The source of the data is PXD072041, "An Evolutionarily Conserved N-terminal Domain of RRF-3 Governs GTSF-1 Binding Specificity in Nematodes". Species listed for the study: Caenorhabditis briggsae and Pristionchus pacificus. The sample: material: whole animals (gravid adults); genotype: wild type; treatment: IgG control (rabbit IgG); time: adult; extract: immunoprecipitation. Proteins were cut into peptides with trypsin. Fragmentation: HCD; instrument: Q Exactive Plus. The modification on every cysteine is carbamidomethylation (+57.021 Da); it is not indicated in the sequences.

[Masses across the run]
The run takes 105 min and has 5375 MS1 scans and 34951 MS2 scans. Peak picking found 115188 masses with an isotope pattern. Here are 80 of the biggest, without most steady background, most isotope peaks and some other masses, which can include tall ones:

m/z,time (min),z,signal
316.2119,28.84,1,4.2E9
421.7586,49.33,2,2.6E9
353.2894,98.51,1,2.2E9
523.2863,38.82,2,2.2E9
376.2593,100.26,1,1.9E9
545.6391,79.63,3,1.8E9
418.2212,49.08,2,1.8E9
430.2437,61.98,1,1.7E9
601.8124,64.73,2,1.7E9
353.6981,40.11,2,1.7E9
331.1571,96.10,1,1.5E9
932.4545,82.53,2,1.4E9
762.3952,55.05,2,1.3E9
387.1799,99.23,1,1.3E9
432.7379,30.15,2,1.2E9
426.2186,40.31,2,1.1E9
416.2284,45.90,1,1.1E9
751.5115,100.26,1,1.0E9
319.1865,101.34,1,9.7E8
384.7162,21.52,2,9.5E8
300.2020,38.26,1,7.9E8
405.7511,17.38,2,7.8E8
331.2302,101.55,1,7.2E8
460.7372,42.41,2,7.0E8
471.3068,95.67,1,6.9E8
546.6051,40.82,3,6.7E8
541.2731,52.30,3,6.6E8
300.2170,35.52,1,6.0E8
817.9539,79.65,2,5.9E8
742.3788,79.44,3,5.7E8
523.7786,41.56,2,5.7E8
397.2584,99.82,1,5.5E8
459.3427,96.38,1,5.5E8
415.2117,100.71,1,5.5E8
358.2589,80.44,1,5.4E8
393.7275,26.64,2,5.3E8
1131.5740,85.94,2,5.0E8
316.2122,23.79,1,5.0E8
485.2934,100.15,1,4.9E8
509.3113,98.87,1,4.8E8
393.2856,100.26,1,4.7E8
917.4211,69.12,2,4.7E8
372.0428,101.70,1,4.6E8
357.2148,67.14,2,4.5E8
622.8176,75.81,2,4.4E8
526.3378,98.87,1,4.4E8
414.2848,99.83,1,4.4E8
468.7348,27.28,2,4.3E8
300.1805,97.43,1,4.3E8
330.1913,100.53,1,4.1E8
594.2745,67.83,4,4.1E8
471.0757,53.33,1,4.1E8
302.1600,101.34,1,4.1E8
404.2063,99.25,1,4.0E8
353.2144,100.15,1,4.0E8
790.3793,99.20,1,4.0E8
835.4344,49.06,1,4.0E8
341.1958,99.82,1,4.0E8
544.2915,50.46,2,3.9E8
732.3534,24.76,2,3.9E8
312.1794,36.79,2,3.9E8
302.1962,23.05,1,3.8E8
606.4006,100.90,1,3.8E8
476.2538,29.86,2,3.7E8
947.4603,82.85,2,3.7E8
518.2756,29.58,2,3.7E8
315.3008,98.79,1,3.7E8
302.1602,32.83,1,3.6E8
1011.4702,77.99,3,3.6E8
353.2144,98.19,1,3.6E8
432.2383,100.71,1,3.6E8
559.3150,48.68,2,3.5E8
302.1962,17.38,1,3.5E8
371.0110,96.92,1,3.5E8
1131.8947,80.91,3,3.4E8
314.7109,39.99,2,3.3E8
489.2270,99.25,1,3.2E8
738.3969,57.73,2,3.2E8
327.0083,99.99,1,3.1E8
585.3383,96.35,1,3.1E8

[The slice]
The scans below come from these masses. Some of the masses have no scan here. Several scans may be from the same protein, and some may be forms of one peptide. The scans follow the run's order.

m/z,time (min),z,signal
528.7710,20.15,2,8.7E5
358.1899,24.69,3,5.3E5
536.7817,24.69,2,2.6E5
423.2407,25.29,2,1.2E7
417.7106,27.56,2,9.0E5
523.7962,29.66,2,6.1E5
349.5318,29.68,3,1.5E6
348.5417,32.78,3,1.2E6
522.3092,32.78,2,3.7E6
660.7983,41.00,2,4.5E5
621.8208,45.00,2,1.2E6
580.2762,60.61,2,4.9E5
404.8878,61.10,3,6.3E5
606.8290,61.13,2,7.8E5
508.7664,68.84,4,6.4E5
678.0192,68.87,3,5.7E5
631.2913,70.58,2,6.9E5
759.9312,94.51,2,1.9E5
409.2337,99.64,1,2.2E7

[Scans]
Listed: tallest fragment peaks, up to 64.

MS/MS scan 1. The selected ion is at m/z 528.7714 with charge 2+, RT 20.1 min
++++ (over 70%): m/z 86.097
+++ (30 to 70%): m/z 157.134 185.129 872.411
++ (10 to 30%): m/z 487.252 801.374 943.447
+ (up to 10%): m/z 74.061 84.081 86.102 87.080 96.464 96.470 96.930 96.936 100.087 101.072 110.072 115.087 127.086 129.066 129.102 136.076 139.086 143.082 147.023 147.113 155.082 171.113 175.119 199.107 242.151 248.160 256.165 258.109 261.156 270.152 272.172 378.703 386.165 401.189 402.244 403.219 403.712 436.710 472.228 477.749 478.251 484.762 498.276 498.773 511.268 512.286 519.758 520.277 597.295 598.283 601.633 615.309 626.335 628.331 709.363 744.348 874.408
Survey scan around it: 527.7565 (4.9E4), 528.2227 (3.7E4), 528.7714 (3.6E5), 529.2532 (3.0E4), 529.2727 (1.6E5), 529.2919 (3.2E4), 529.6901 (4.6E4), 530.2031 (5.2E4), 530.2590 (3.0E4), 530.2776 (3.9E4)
Annotated peaks: 147.113: y1 +K, 261.156: y3 +GG, 487.252: y5 +PE, 615.309: y6 +Q, 744.348: y7 +E, 801.374: y8 +G, 401.189: y8(2+), 872.411: y9 +A, 436.710: y9(2+), 943.447: y10 +A, 472.228: y10(2+), 185.129: b2 +IA, 256.165: b3 +A, 129.102: y1-H2O, 597.295: y6-H2O, 598.283: y6-NH3, 157.134: a2, 115.087: AA-CO internal, 129.066: AG internal, 143.082: AA internal, 258.109: EQ internal, 386.165: AGEQ internal, 84.081: immonium K-NH3, 86.097: immonium L/I, 101.072: immonium Q
ID: IAAGEQPEGGK [almost certain, 99%]

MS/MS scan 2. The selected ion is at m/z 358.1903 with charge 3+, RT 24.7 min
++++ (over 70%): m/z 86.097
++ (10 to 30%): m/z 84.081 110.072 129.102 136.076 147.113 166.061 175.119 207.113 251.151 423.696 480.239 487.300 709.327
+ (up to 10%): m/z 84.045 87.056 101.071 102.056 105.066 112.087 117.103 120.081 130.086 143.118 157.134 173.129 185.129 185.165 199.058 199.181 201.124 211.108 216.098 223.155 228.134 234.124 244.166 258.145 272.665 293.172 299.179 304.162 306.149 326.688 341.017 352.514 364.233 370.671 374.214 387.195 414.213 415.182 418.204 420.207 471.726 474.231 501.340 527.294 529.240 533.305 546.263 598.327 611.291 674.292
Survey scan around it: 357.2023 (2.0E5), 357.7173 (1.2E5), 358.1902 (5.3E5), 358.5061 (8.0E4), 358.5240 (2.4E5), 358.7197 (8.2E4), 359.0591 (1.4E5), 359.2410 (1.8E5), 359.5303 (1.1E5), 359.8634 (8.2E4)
Annotated peaks: 175.119: y1 +R, 304.162: y2 +E, 418.204: y3 +N, 546.263: y4 +Q, 709.327: y5 +Y, 423.696: y6(2+) +H, 480.239: y7(2+) +I, 364.233: b3 +LIH, 527.294: b4 +Y, 529.240: y4-NH3, 415.182: y6-NH3(2+), 471.726: y7-NH3(2+), 199.181: a2, 352.514: parent-NH3(3+), 223.155: IH-CO internal, 251.151: IH internal, 414.213: IHY internal, 84.045: immonium E-H2O, 86.097: immonium L/I, 87.056: immonium N, 101.071: immonium Q, 102.056: immonium E, 110.072: immonium H, 112.087: immonium R-NH3, 136.076: immonium Y
ID: LIHYQNER [almost certain, 99%]

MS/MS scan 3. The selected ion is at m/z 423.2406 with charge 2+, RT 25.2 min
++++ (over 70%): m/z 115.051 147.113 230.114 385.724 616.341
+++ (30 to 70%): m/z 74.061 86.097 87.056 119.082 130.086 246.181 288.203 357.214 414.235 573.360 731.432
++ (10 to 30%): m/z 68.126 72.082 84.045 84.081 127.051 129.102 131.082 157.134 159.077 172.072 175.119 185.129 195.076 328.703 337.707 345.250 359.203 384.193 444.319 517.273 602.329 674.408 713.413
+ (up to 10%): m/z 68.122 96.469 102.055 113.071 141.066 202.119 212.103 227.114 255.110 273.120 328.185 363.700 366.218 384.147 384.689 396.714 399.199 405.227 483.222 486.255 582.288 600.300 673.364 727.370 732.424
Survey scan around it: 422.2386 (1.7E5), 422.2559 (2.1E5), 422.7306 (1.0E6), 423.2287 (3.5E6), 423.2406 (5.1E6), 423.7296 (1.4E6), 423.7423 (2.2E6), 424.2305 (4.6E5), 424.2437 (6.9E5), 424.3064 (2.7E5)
Annotated peaks: no assignments
ID: no reliable match

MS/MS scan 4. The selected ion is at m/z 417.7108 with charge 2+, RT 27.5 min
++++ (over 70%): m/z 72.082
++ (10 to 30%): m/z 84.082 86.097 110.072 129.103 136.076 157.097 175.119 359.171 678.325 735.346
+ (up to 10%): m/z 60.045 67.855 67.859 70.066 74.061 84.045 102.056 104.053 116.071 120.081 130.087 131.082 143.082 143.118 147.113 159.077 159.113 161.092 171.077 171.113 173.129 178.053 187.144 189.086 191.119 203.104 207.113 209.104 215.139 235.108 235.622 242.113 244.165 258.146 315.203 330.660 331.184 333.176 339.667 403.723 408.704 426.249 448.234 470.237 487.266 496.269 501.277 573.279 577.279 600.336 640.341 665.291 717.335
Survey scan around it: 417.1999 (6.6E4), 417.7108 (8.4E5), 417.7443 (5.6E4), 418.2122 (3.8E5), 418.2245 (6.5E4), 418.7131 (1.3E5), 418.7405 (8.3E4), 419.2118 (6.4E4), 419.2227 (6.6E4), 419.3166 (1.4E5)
Annotated peaks: 175.119: y1 +R, 448.234: y3 +CL, 577.279: y4 +E, 678.325: y5 +T, 339.667: y5(2+), 735.346: y6 +G, 157.097: b2 +VG, 258.146: b3 +T, 330.660: y5-H2O(2+), 717.335: y6-H2O, 359.171: y6-H2O(2+), 129.103: a2, 408.704: parent-H2O(2+), 131.082: GT-CO internal, 159.077: GT internal, 72.082: immonium V, 74.061: immonium T, 84.045: immonium E-H2O, 86.097: immonium L/I, 102.056: immonium E
ID: VGTECLR [highly likely, 95%]

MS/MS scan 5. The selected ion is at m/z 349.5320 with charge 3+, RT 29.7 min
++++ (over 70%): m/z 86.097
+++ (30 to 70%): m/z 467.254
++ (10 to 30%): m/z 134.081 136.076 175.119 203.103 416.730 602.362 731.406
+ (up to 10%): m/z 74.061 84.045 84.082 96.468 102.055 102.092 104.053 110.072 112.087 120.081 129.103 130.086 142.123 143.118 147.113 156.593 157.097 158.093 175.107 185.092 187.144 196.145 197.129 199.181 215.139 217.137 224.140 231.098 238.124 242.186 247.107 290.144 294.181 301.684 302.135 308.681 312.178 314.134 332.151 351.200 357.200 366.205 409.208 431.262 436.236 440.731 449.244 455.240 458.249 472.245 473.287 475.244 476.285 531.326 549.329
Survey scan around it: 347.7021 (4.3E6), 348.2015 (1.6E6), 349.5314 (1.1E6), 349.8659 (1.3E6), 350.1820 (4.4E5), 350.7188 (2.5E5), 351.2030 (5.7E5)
Annotated peaks: 175.119: y1 +R, 290.144: y2 +D, 531.326: y4 +LK, 602.362: y5 +A, 301.684: y5(2+), 731.406: y6 +E, 366.205: y6(2+), 416.730: y7(2+) +T, 467.254: y8(2+) +T, 215.139: b2 +IT, 158.093: y1-NH3, 357.200: y6-H2O(2+), 458.249: y8-H2O(2+), 197.129: b2-H2O, 187.144: a2, 175.107: TT-CO internal, 185.092: TT-H2O internal, 203.103: TT internal, 231.098: TE internal, 242.186: LK internal, 302.135: TEA internal, 74.061: immonium T, 84.045: immonium E-H2O, 84.082: immonium K-NH3, 86.097: immonium L/I, 102.055: immonium E, 112.087: immonium R-NH3
ID: ITTEALKDR [almost certain, 99%]

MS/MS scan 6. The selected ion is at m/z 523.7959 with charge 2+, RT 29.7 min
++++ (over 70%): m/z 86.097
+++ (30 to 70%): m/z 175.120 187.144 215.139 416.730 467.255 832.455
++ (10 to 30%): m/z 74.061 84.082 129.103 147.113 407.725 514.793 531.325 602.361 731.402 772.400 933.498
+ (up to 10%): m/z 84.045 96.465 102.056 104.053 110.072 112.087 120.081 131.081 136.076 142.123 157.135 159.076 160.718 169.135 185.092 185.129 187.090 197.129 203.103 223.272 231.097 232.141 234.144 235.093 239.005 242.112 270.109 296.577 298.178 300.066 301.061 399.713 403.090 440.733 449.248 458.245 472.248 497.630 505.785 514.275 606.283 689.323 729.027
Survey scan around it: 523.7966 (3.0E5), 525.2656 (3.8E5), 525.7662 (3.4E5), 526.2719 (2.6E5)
Same neutral mass as scan 5, in a different charge state and at about the same time. The peaks in common include scan 5's b2, y1, y4, y5, y6, y7(2+) and y8(2+).
Annotated peaks: 175.120: y1 +R, 531.325: y4 +LKD, 602.361: y5 +A, 731.402: y6 +E, 832.455: y7 +T, 416.730: y7(2+), 933.498: y8 +T, 467.255: y8(2+), 215.139: b2 +IT, 407.725: y7-H2O(2+), 458.245: y8-H2O(2+), 197.129: b2-H2O, 298.178: b3-H2O, 187.144: a2, 514.793: parent-H2O(2+), 157.135: AL-CO internal, 185.092: TT-H2O internal, 185.129: AL internal, 203.103: TT internal, 231.097: TE internal, 74.061: immonium T, 84.045: immonium E-H2O, 84.082: immonium K-NH3, 86.097: immonium L/I, 102.056: immonium E, 112.087: immonium R-NH3
ID: ITTEALKDR [almost certain, 99%]

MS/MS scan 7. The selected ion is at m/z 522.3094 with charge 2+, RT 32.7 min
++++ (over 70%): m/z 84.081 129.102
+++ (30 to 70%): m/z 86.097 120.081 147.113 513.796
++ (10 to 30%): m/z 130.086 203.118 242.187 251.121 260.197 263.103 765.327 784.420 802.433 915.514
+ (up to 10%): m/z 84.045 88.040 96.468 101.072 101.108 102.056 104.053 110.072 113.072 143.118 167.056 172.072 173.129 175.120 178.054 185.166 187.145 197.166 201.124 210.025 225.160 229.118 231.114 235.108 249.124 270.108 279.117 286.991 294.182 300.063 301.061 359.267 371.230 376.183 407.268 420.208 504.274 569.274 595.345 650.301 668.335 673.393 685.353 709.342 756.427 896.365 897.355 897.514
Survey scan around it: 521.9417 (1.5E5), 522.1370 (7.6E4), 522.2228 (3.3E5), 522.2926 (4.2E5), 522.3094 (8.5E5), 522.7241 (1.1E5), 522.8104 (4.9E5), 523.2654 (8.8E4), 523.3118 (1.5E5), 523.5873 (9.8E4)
Annotated peaks: 147.113: y1 +K, 260.197: y2 +L, 359.267: y3 +V, 673.393: y6 +NAE, 802.433: y7 +E, 915.514: y8 +L, 242.187: b2 +KL, 371.230: b3 +E, 685.353: b6 +NAE, 784.420: b7 +V, 897.514: b8 +L, 129.102: y1-H2O, 130.086: y1-NH3, 225.160: b2-NH3, 101.108: a1, 756.427: a7, 513.796: parent-NH3(2+), 201.124: EV-CO internal, 229.118: EV internal, 84.045: immonium E-H2O, 84.081: immonium K-NH3, 86.097: immonium L/I, 102.056: immonium E
ID: KLENAEVLK [almost certain, 99%]

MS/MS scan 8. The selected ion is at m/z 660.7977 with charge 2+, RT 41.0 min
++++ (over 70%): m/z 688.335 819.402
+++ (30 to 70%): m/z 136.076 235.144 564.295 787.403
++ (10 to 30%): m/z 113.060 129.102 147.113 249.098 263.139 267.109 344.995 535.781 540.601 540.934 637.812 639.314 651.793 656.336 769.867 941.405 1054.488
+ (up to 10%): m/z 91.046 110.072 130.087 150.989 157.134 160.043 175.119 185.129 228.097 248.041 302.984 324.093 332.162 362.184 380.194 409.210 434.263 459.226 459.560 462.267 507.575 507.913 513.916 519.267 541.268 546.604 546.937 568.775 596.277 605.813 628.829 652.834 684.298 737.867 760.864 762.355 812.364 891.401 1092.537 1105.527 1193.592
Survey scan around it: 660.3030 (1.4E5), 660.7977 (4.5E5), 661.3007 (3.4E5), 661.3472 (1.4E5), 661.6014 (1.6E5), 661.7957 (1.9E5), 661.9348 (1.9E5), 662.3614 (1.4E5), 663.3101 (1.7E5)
Annotated peaks: 147.113: y1 +K, 409.210: y3 +FD, 684.298: y6 +GSM, 812.364: y7 +Q, 941.405: y8 +E, 1054.488: y9 +I, 596.277: y10(2+) +H, 267.109: b2 +EH, 380.194: b3 +I, 129.102: y1-H2O, 130.087: y1-NH3, 249.098: b2-H2O, 362.184: b3-H2O, 651.793: parent-H2O(2+), 110.072: immonium H
ID: EHIEQGSMFDK [highly likely, 90%]

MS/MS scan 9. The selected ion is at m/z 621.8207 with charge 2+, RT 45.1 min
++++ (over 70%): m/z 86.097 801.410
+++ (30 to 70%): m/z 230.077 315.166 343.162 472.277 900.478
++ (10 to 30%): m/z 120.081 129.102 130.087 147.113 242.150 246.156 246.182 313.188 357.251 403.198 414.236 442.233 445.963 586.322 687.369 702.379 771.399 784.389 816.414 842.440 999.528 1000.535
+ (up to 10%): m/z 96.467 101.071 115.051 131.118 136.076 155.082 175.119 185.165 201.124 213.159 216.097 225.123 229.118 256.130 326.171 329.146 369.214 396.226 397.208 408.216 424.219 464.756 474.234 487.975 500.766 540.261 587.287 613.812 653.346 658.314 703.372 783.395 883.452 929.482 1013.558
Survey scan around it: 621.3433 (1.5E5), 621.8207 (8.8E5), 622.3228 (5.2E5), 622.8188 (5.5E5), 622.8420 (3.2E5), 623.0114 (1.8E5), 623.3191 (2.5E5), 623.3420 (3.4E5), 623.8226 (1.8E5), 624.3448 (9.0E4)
Annotated peaks: 147.113: y1 +K, 246.182: y2 +V, 472.277: y4 +PE, 586.322: y5 +N, 687.369: y6 +T, 801.410: y7 +N, 900.478: y8 +V, 1013.558: y9 +L, 115.051: b2 +GG, 230.077: b3 +D, 343.162: b4 +L, 442.233: b5 +V, 129.102: y1-H2O, 130.087: y1-NH3, 783.395: y7-H2O, 784.389: y7-NH3, 883.452: y8-NH3, 424.219: b5-H2O, 315.166: a4, 414.236: a5, 185.165: LV-CO internal, 201.124: DL-CO internal, 213.159: LV internal, 216.097: NT internal, 229.118: DL internal, 326.171: PEV internal, 86.097: immonium L/I
ID: GGDLVNTNPEVK [almost certain, 99%]

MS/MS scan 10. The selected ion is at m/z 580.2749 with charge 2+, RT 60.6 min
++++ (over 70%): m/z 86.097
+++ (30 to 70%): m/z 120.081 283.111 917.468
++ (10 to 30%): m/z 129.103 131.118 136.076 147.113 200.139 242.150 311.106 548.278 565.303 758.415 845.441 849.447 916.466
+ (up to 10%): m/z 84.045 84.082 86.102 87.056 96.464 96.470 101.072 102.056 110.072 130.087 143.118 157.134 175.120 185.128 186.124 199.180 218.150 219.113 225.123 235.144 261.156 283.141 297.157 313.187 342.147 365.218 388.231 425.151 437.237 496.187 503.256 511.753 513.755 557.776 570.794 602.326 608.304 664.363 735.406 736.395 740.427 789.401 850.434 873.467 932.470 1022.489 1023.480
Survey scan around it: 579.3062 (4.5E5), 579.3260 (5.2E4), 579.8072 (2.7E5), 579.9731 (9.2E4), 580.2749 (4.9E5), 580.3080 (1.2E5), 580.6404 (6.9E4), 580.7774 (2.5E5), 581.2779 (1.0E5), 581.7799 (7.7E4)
Annotated peaks: 147.113: y1 +K, 218.150: y2 +A, 365.218: y3 +F, 565.303: y5 +AE, 664.363: y6 +V, 735.406: y7 +A, 849.447: y8 +N, 311.106: b2 +M(+15.99)Y, 425.151: b3 +N, 496.187: b4 +A, 129.103: y1-H2O, 130.087: y1-NH3, 200.139: y2-H2O, 548.278: y5-NH3, 283.111: a2, 242.150: AVA internal, 84.045: immonium E-H2O, 84.082: immonium K-NH3, 87.056: immonium N, 102.056: immonium E, 120.081: immonium F, 136.076: immonium Y
ID: M(+15.99)YNAVAEFAK [almost certain, 99%]

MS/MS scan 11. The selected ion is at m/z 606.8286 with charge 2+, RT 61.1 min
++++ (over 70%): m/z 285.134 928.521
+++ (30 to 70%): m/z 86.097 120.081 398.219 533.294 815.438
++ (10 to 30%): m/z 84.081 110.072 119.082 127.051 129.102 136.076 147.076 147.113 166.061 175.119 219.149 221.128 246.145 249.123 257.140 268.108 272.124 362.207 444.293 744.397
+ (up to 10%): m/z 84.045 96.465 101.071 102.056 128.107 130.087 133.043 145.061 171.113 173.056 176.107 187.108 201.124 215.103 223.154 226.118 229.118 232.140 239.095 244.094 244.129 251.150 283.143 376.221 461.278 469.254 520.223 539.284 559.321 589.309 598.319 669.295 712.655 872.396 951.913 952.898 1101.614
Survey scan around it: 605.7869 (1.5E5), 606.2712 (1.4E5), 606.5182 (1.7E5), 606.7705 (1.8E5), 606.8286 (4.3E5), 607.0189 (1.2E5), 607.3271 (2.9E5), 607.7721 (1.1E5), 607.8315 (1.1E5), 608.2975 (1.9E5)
Annotated peaks: 175.119: y1 +R, 232.140: y2 +G, 444.293: y4 +IV, 559.321: y5 +D, 744.397: y7 +NA, 815.438: y8 +A, 928.521: y9 +L, 533.294: y10(2+) +H, 285.134: b2 +FH, 398.219: b3 +L, 469.254: b4 +A, 283.143: b5-H2O(2+), 257.140: a2, 598.319: parent-NH3(2+), 201.124: DI-CO internal, 223.154: HL-CO internal, 229.118: DI internal, 251.150: HL internal, 86.097: immonium L/I, 110.072: immonium H, 120.081: immonium F
ID: FHLANADIVGR [almost certain, 99%]

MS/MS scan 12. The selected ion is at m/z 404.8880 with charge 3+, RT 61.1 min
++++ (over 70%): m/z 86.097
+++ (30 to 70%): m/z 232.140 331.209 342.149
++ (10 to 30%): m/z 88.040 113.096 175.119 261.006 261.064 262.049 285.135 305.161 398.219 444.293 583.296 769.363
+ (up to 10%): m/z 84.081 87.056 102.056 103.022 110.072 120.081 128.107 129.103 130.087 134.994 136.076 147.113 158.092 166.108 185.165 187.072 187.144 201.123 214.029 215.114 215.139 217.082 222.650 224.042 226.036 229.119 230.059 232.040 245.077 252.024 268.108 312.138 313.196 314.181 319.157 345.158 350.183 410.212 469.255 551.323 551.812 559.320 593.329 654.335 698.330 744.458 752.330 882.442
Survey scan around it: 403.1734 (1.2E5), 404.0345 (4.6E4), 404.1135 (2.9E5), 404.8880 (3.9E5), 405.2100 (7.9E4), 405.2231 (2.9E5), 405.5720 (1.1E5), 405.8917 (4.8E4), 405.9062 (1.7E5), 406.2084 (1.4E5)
Same neutral mass as scan 11, at another charge and at about the same time. Recurring here: scan 11's b2, b3, b4, y1, y2, y4 and y5.
Annotated peaks: 175.119: y1 +R, 232.140: y2 +G, 331.209: y3 +V, 166.108: y3(2+), 444.293: y4 +I, 222.650: y4(2+), 559.320: y5 +D, 285.135: b2 +FH, 398.219: b3 +L, 469.255: b4 +A, 583.296: b5 +N, 654.335: b6 +A, 769.363: b7 +D, 882.442: b8 +I, 158.092: y1-NH3, 215.114: y2-NH3, 313.196: y3-H2O, 314.181: y3-NH3, 319.157: b6-NH3(2+), 752.330: b7-NH3, 187.072: AD internal, 201.123: DI-CO internal, 229.119: DI internal, 86.097: immonium L/I, 87.056: immonium N, 88.040: immonium D, 110.072: immonium H, 120.081: immonium F
ID: FHLANADIVGR [almost certain, 99%]

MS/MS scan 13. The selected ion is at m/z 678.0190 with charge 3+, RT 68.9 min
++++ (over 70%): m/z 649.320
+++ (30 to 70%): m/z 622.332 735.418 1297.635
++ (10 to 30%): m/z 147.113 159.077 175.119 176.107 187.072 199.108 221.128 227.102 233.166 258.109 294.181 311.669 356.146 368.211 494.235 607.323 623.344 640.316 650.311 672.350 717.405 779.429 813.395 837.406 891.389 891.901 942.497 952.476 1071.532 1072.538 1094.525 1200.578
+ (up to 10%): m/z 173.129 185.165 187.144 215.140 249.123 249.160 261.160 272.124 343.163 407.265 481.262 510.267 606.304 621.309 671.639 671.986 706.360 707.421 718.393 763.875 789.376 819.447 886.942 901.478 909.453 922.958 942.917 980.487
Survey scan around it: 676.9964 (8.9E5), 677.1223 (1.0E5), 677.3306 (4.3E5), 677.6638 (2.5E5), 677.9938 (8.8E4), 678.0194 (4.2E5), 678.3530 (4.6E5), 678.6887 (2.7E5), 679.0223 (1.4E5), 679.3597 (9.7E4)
Annotated peaks: 147.113: y1 +K, 294.181: y2 +F, 407.265: y3 +L, 779.429: y7, 942.497: y8 +Y, 1071.532: y9 +E, 1200.578: y10 +E, 1297.635: y11 +P, 649.320: y11(2+), 952.476: y17(2+), 622.332: b6, 311.669: b6(2+), 735.418: b7 +I, 368.211: b7(2+), 481.262: b9(2+) +PE, 813.395: b15(2+), 640.316: y11-H2O(2+), 717.405: b7-H2O, 718.393: b7-NH3, 1072.538: b10-H2O, 707.421: a7, 159.077: AS internal, 199.108: PE-CO internal, 227.102: PE internal, 233.166: LF-CO internal, 261.160: LF internal, 356.146: PEE internal, 494.235: PASTH internal, 607.323: PASTHI internal
ID: KPASTHIPEEYETAALFK [almost certain, 99%]

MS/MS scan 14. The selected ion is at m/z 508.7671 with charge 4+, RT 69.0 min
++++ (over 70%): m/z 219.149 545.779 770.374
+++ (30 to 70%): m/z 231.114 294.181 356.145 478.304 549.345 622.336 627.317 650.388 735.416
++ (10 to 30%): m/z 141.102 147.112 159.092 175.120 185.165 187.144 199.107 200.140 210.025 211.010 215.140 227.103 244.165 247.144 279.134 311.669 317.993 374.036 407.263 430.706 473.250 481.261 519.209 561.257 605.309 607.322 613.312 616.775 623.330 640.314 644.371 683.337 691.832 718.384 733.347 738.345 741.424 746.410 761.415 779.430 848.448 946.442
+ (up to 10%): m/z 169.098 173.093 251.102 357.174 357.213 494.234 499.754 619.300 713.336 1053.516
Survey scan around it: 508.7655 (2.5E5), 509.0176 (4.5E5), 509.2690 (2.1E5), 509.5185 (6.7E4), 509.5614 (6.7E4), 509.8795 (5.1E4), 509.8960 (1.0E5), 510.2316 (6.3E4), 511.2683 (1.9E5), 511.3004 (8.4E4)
The same neutral mass as scan 13, in a different charge state and at about the same time. Recurring here: scan 13's b6, b6(2+), b7, b9(2+), y1, y2, y3 and y7.
Annotated peaks: 147.112: y1 +K, 294.181: y2 +F, 407.263: y3 +L, 478.304: y4 +A, 549.345: y5 +A, 650.388: y6 +T, 779.430: y7 +E, 622.336: b6, 311.669: b6(2+), 735.416: b7 +I, 481.261: b9(2+) +PE, 545.779: b10(2+) +E, 627.317: b11(2+) +Y, 691.832: b12(2+) +E, 761.415: y7-H2O, 1053.516: y9-H2O, 640.314: y11-H2O(2+), 605.309: b6-NH3, 718.384: b7-NH3, 733.347: b13-H2O(2+), 141.102: PA-CO internal, 169.098: PA internal, 173.093: TA internal, 199.107: PE-CO internal, 227.103: PE internal, 356.145: PEE internal, 357.213: TAAL internal, 494.234: PASTH internal, 519.209: PEEY internal, 607.322: PASTHI internal
ID: KPASTHIPEEYETAALFK [almost certain, 99%]

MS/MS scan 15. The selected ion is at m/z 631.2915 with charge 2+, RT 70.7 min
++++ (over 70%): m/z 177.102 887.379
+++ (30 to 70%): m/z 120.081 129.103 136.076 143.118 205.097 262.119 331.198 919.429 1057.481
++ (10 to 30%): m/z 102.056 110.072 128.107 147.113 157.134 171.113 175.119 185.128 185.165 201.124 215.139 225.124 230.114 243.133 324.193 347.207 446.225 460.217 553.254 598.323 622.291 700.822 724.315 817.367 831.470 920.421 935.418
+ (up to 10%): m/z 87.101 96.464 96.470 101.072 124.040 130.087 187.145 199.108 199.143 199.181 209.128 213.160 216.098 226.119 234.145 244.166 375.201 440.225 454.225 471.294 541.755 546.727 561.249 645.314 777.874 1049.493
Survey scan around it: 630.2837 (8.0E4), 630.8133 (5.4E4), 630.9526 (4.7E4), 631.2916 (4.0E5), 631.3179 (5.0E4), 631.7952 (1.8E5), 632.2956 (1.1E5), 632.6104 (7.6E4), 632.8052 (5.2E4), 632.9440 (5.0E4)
Annotated peaks: 147.113: y1 +K, 234.145: y2 +S, 331.198: y3 +P, 446.225: y4 +D, 561.249: y5 +D, 724.315: y6 +Y, 887.379: y7 +Y, 1057.481: y9 +GI, 205.097: b2 +GF, 262.119: b3 +G, 375.201: b4 +I, 129.103: y1-H2O, 130.087: y1-NH3, 177.102: a2, 347.207: a4, 622.291: parent-H2O(2+), 143.118: GI-CO internal, 171.113: GI internal, 120.081: immonium F, 136.076: immonium Y
ID: GFGIYYDDPSK [almost certain, 99%]

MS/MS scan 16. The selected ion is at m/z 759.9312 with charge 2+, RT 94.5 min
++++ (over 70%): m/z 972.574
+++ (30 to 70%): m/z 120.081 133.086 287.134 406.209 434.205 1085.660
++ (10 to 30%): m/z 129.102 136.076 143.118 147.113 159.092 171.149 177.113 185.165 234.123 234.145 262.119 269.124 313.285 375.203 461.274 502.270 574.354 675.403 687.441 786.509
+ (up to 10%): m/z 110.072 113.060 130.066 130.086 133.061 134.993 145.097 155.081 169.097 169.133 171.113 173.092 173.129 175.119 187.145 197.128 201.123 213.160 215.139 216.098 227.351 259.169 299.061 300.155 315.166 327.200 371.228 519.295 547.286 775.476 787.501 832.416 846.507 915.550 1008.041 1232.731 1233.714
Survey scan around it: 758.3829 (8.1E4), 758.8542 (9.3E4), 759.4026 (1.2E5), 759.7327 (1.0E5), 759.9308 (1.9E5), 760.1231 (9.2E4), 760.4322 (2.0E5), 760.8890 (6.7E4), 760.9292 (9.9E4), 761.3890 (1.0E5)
Annotated peaks: 147.113: y1 +K, 234.145: y2 +S, 461.274: y4 +NI, 574.354: y5 +L, 687.441: y6 +L, 786.509: y7 +V, 915.550: y8 +E, 972.574: y9 +G, 1085.660: y10 +I, 1232.731: y11 +F, 173.092: b2 +AT, 287.134: b3 +N, 434.205: b4 +F, 547.286: b5 +I, 832.416: b8 +GEV, 129.102: y1-H2O, 130.086: y1-NH3, 155.081: b2-H2O, 269.124: b3-H2O, 145.097: a2, 406.209: a4, 519.295: a5, 143.118: IG-CO internal, 171.113: IG internal, 173.129: IS-CO internal, 185.165: VL-CO internal, 201.123: IS internal, 213.160: VL internal, 216.098: TN internal, 234.123: NF-CO internal, 262.119: NF internal, 300.155: IGE internal, 315.166: NIS internal, 375.203: NFI internal, 120.081: immonium F
ID: ATNFIGEVLLNISK [almost certain, 99%]

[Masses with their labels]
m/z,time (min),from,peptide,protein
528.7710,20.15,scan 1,IAAGEQPEGGK,Del-6 (A0A2A6C7B3)
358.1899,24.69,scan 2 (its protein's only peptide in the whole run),LIHYQNER,Ferritin (A0A2A6CF78) (rests on one peptide)
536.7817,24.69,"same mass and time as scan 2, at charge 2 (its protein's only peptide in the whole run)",LIHYQNER,Ferritin (A0A2A6CF78) (rests on one peptide)
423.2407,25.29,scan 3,unknown,-
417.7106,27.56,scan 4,VGTECLR,Del-6 (A0A2A6C7B3)
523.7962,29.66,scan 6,ITTEALKDR,Uncharacterized protein (A0A2A6CYC7)
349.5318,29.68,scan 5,ITTEALKDR,Uncharacterized protein (A0A2A6CYC7)
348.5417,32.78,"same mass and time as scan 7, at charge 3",KLENAEVLK,RNA helicase (A0A2A6BNM1)
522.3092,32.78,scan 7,KLENAEVLK,RNA helicase (A0A2A6BNM1)
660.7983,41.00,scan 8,EHIEQGSMFDK,RNA helicase (A0A2A6BNM1)
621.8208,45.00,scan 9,GGDLVNTNPEVK,"ATP synthase-coupling factor 6, mitochondrial (A0A8R1UTB7)"
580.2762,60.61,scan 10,M(+15.99)YNAVAEFAK,Uncharacterized protein (A0A2A6CYC7)
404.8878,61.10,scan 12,FHLANADIVGR,"ATP synthase-coupling factor 6, mitochondrial (A0A8R1UTB7)"
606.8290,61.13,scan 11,FHLANADIVGR,"ATP synthase-coupling factor 6, mitochondrial (A0A8R1UTB7)"
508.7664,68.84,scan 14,KPASTHIPEEYETAALFK,RNA helicase (A0A2A6BNM1)
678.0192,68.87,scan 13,KPASTHIPEEYETAALFK,RNA helicase (A0A2A6BNM1)
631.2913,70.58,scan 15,GFGIYYDDPSK,Uncharacterized protein (A0A2A6CYC7)
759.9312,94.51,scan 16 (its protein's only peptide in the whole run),ATNFIGEVLLNISK,Purine nucleoside phosphorylase (A0A2A6CBA9) (rests on one peptide)
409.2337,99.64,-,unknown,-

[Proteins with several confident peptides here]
- Scans 1 and 4: 2 peptides of Del-6 (WBGene00107628, A0A2A6C7B3, Pristionchus pacificus). These scans cover residues 212-218 and 509-519 of its 564 residues.
- Scans 5, 6, 10 and 15: 3 peptides of Uncharacterized protein (WBGene00098273, A0A2A6CYC7, Pristionchus pacificus). These scans cover residues 72-82, 152-161 and 199-207 of its 246 residues.
- Scans 7, 8, 13 and 14: 3 peptides of RNA helicase (WBGene00100404, A0A2A6BNM1, Pristionchus pacificus). These scans cover residues 330-358 and 373-381 of its 810 residues.
- Scans 9, 11 and 12: 2 peptides of ATP synthase-coupling factor 6, mitochondrial (WBGene00276813, A0A8R1UTB7, Pristionchus pacificus). These scans cover residues 46-57 and 71-81 of its 139 residues.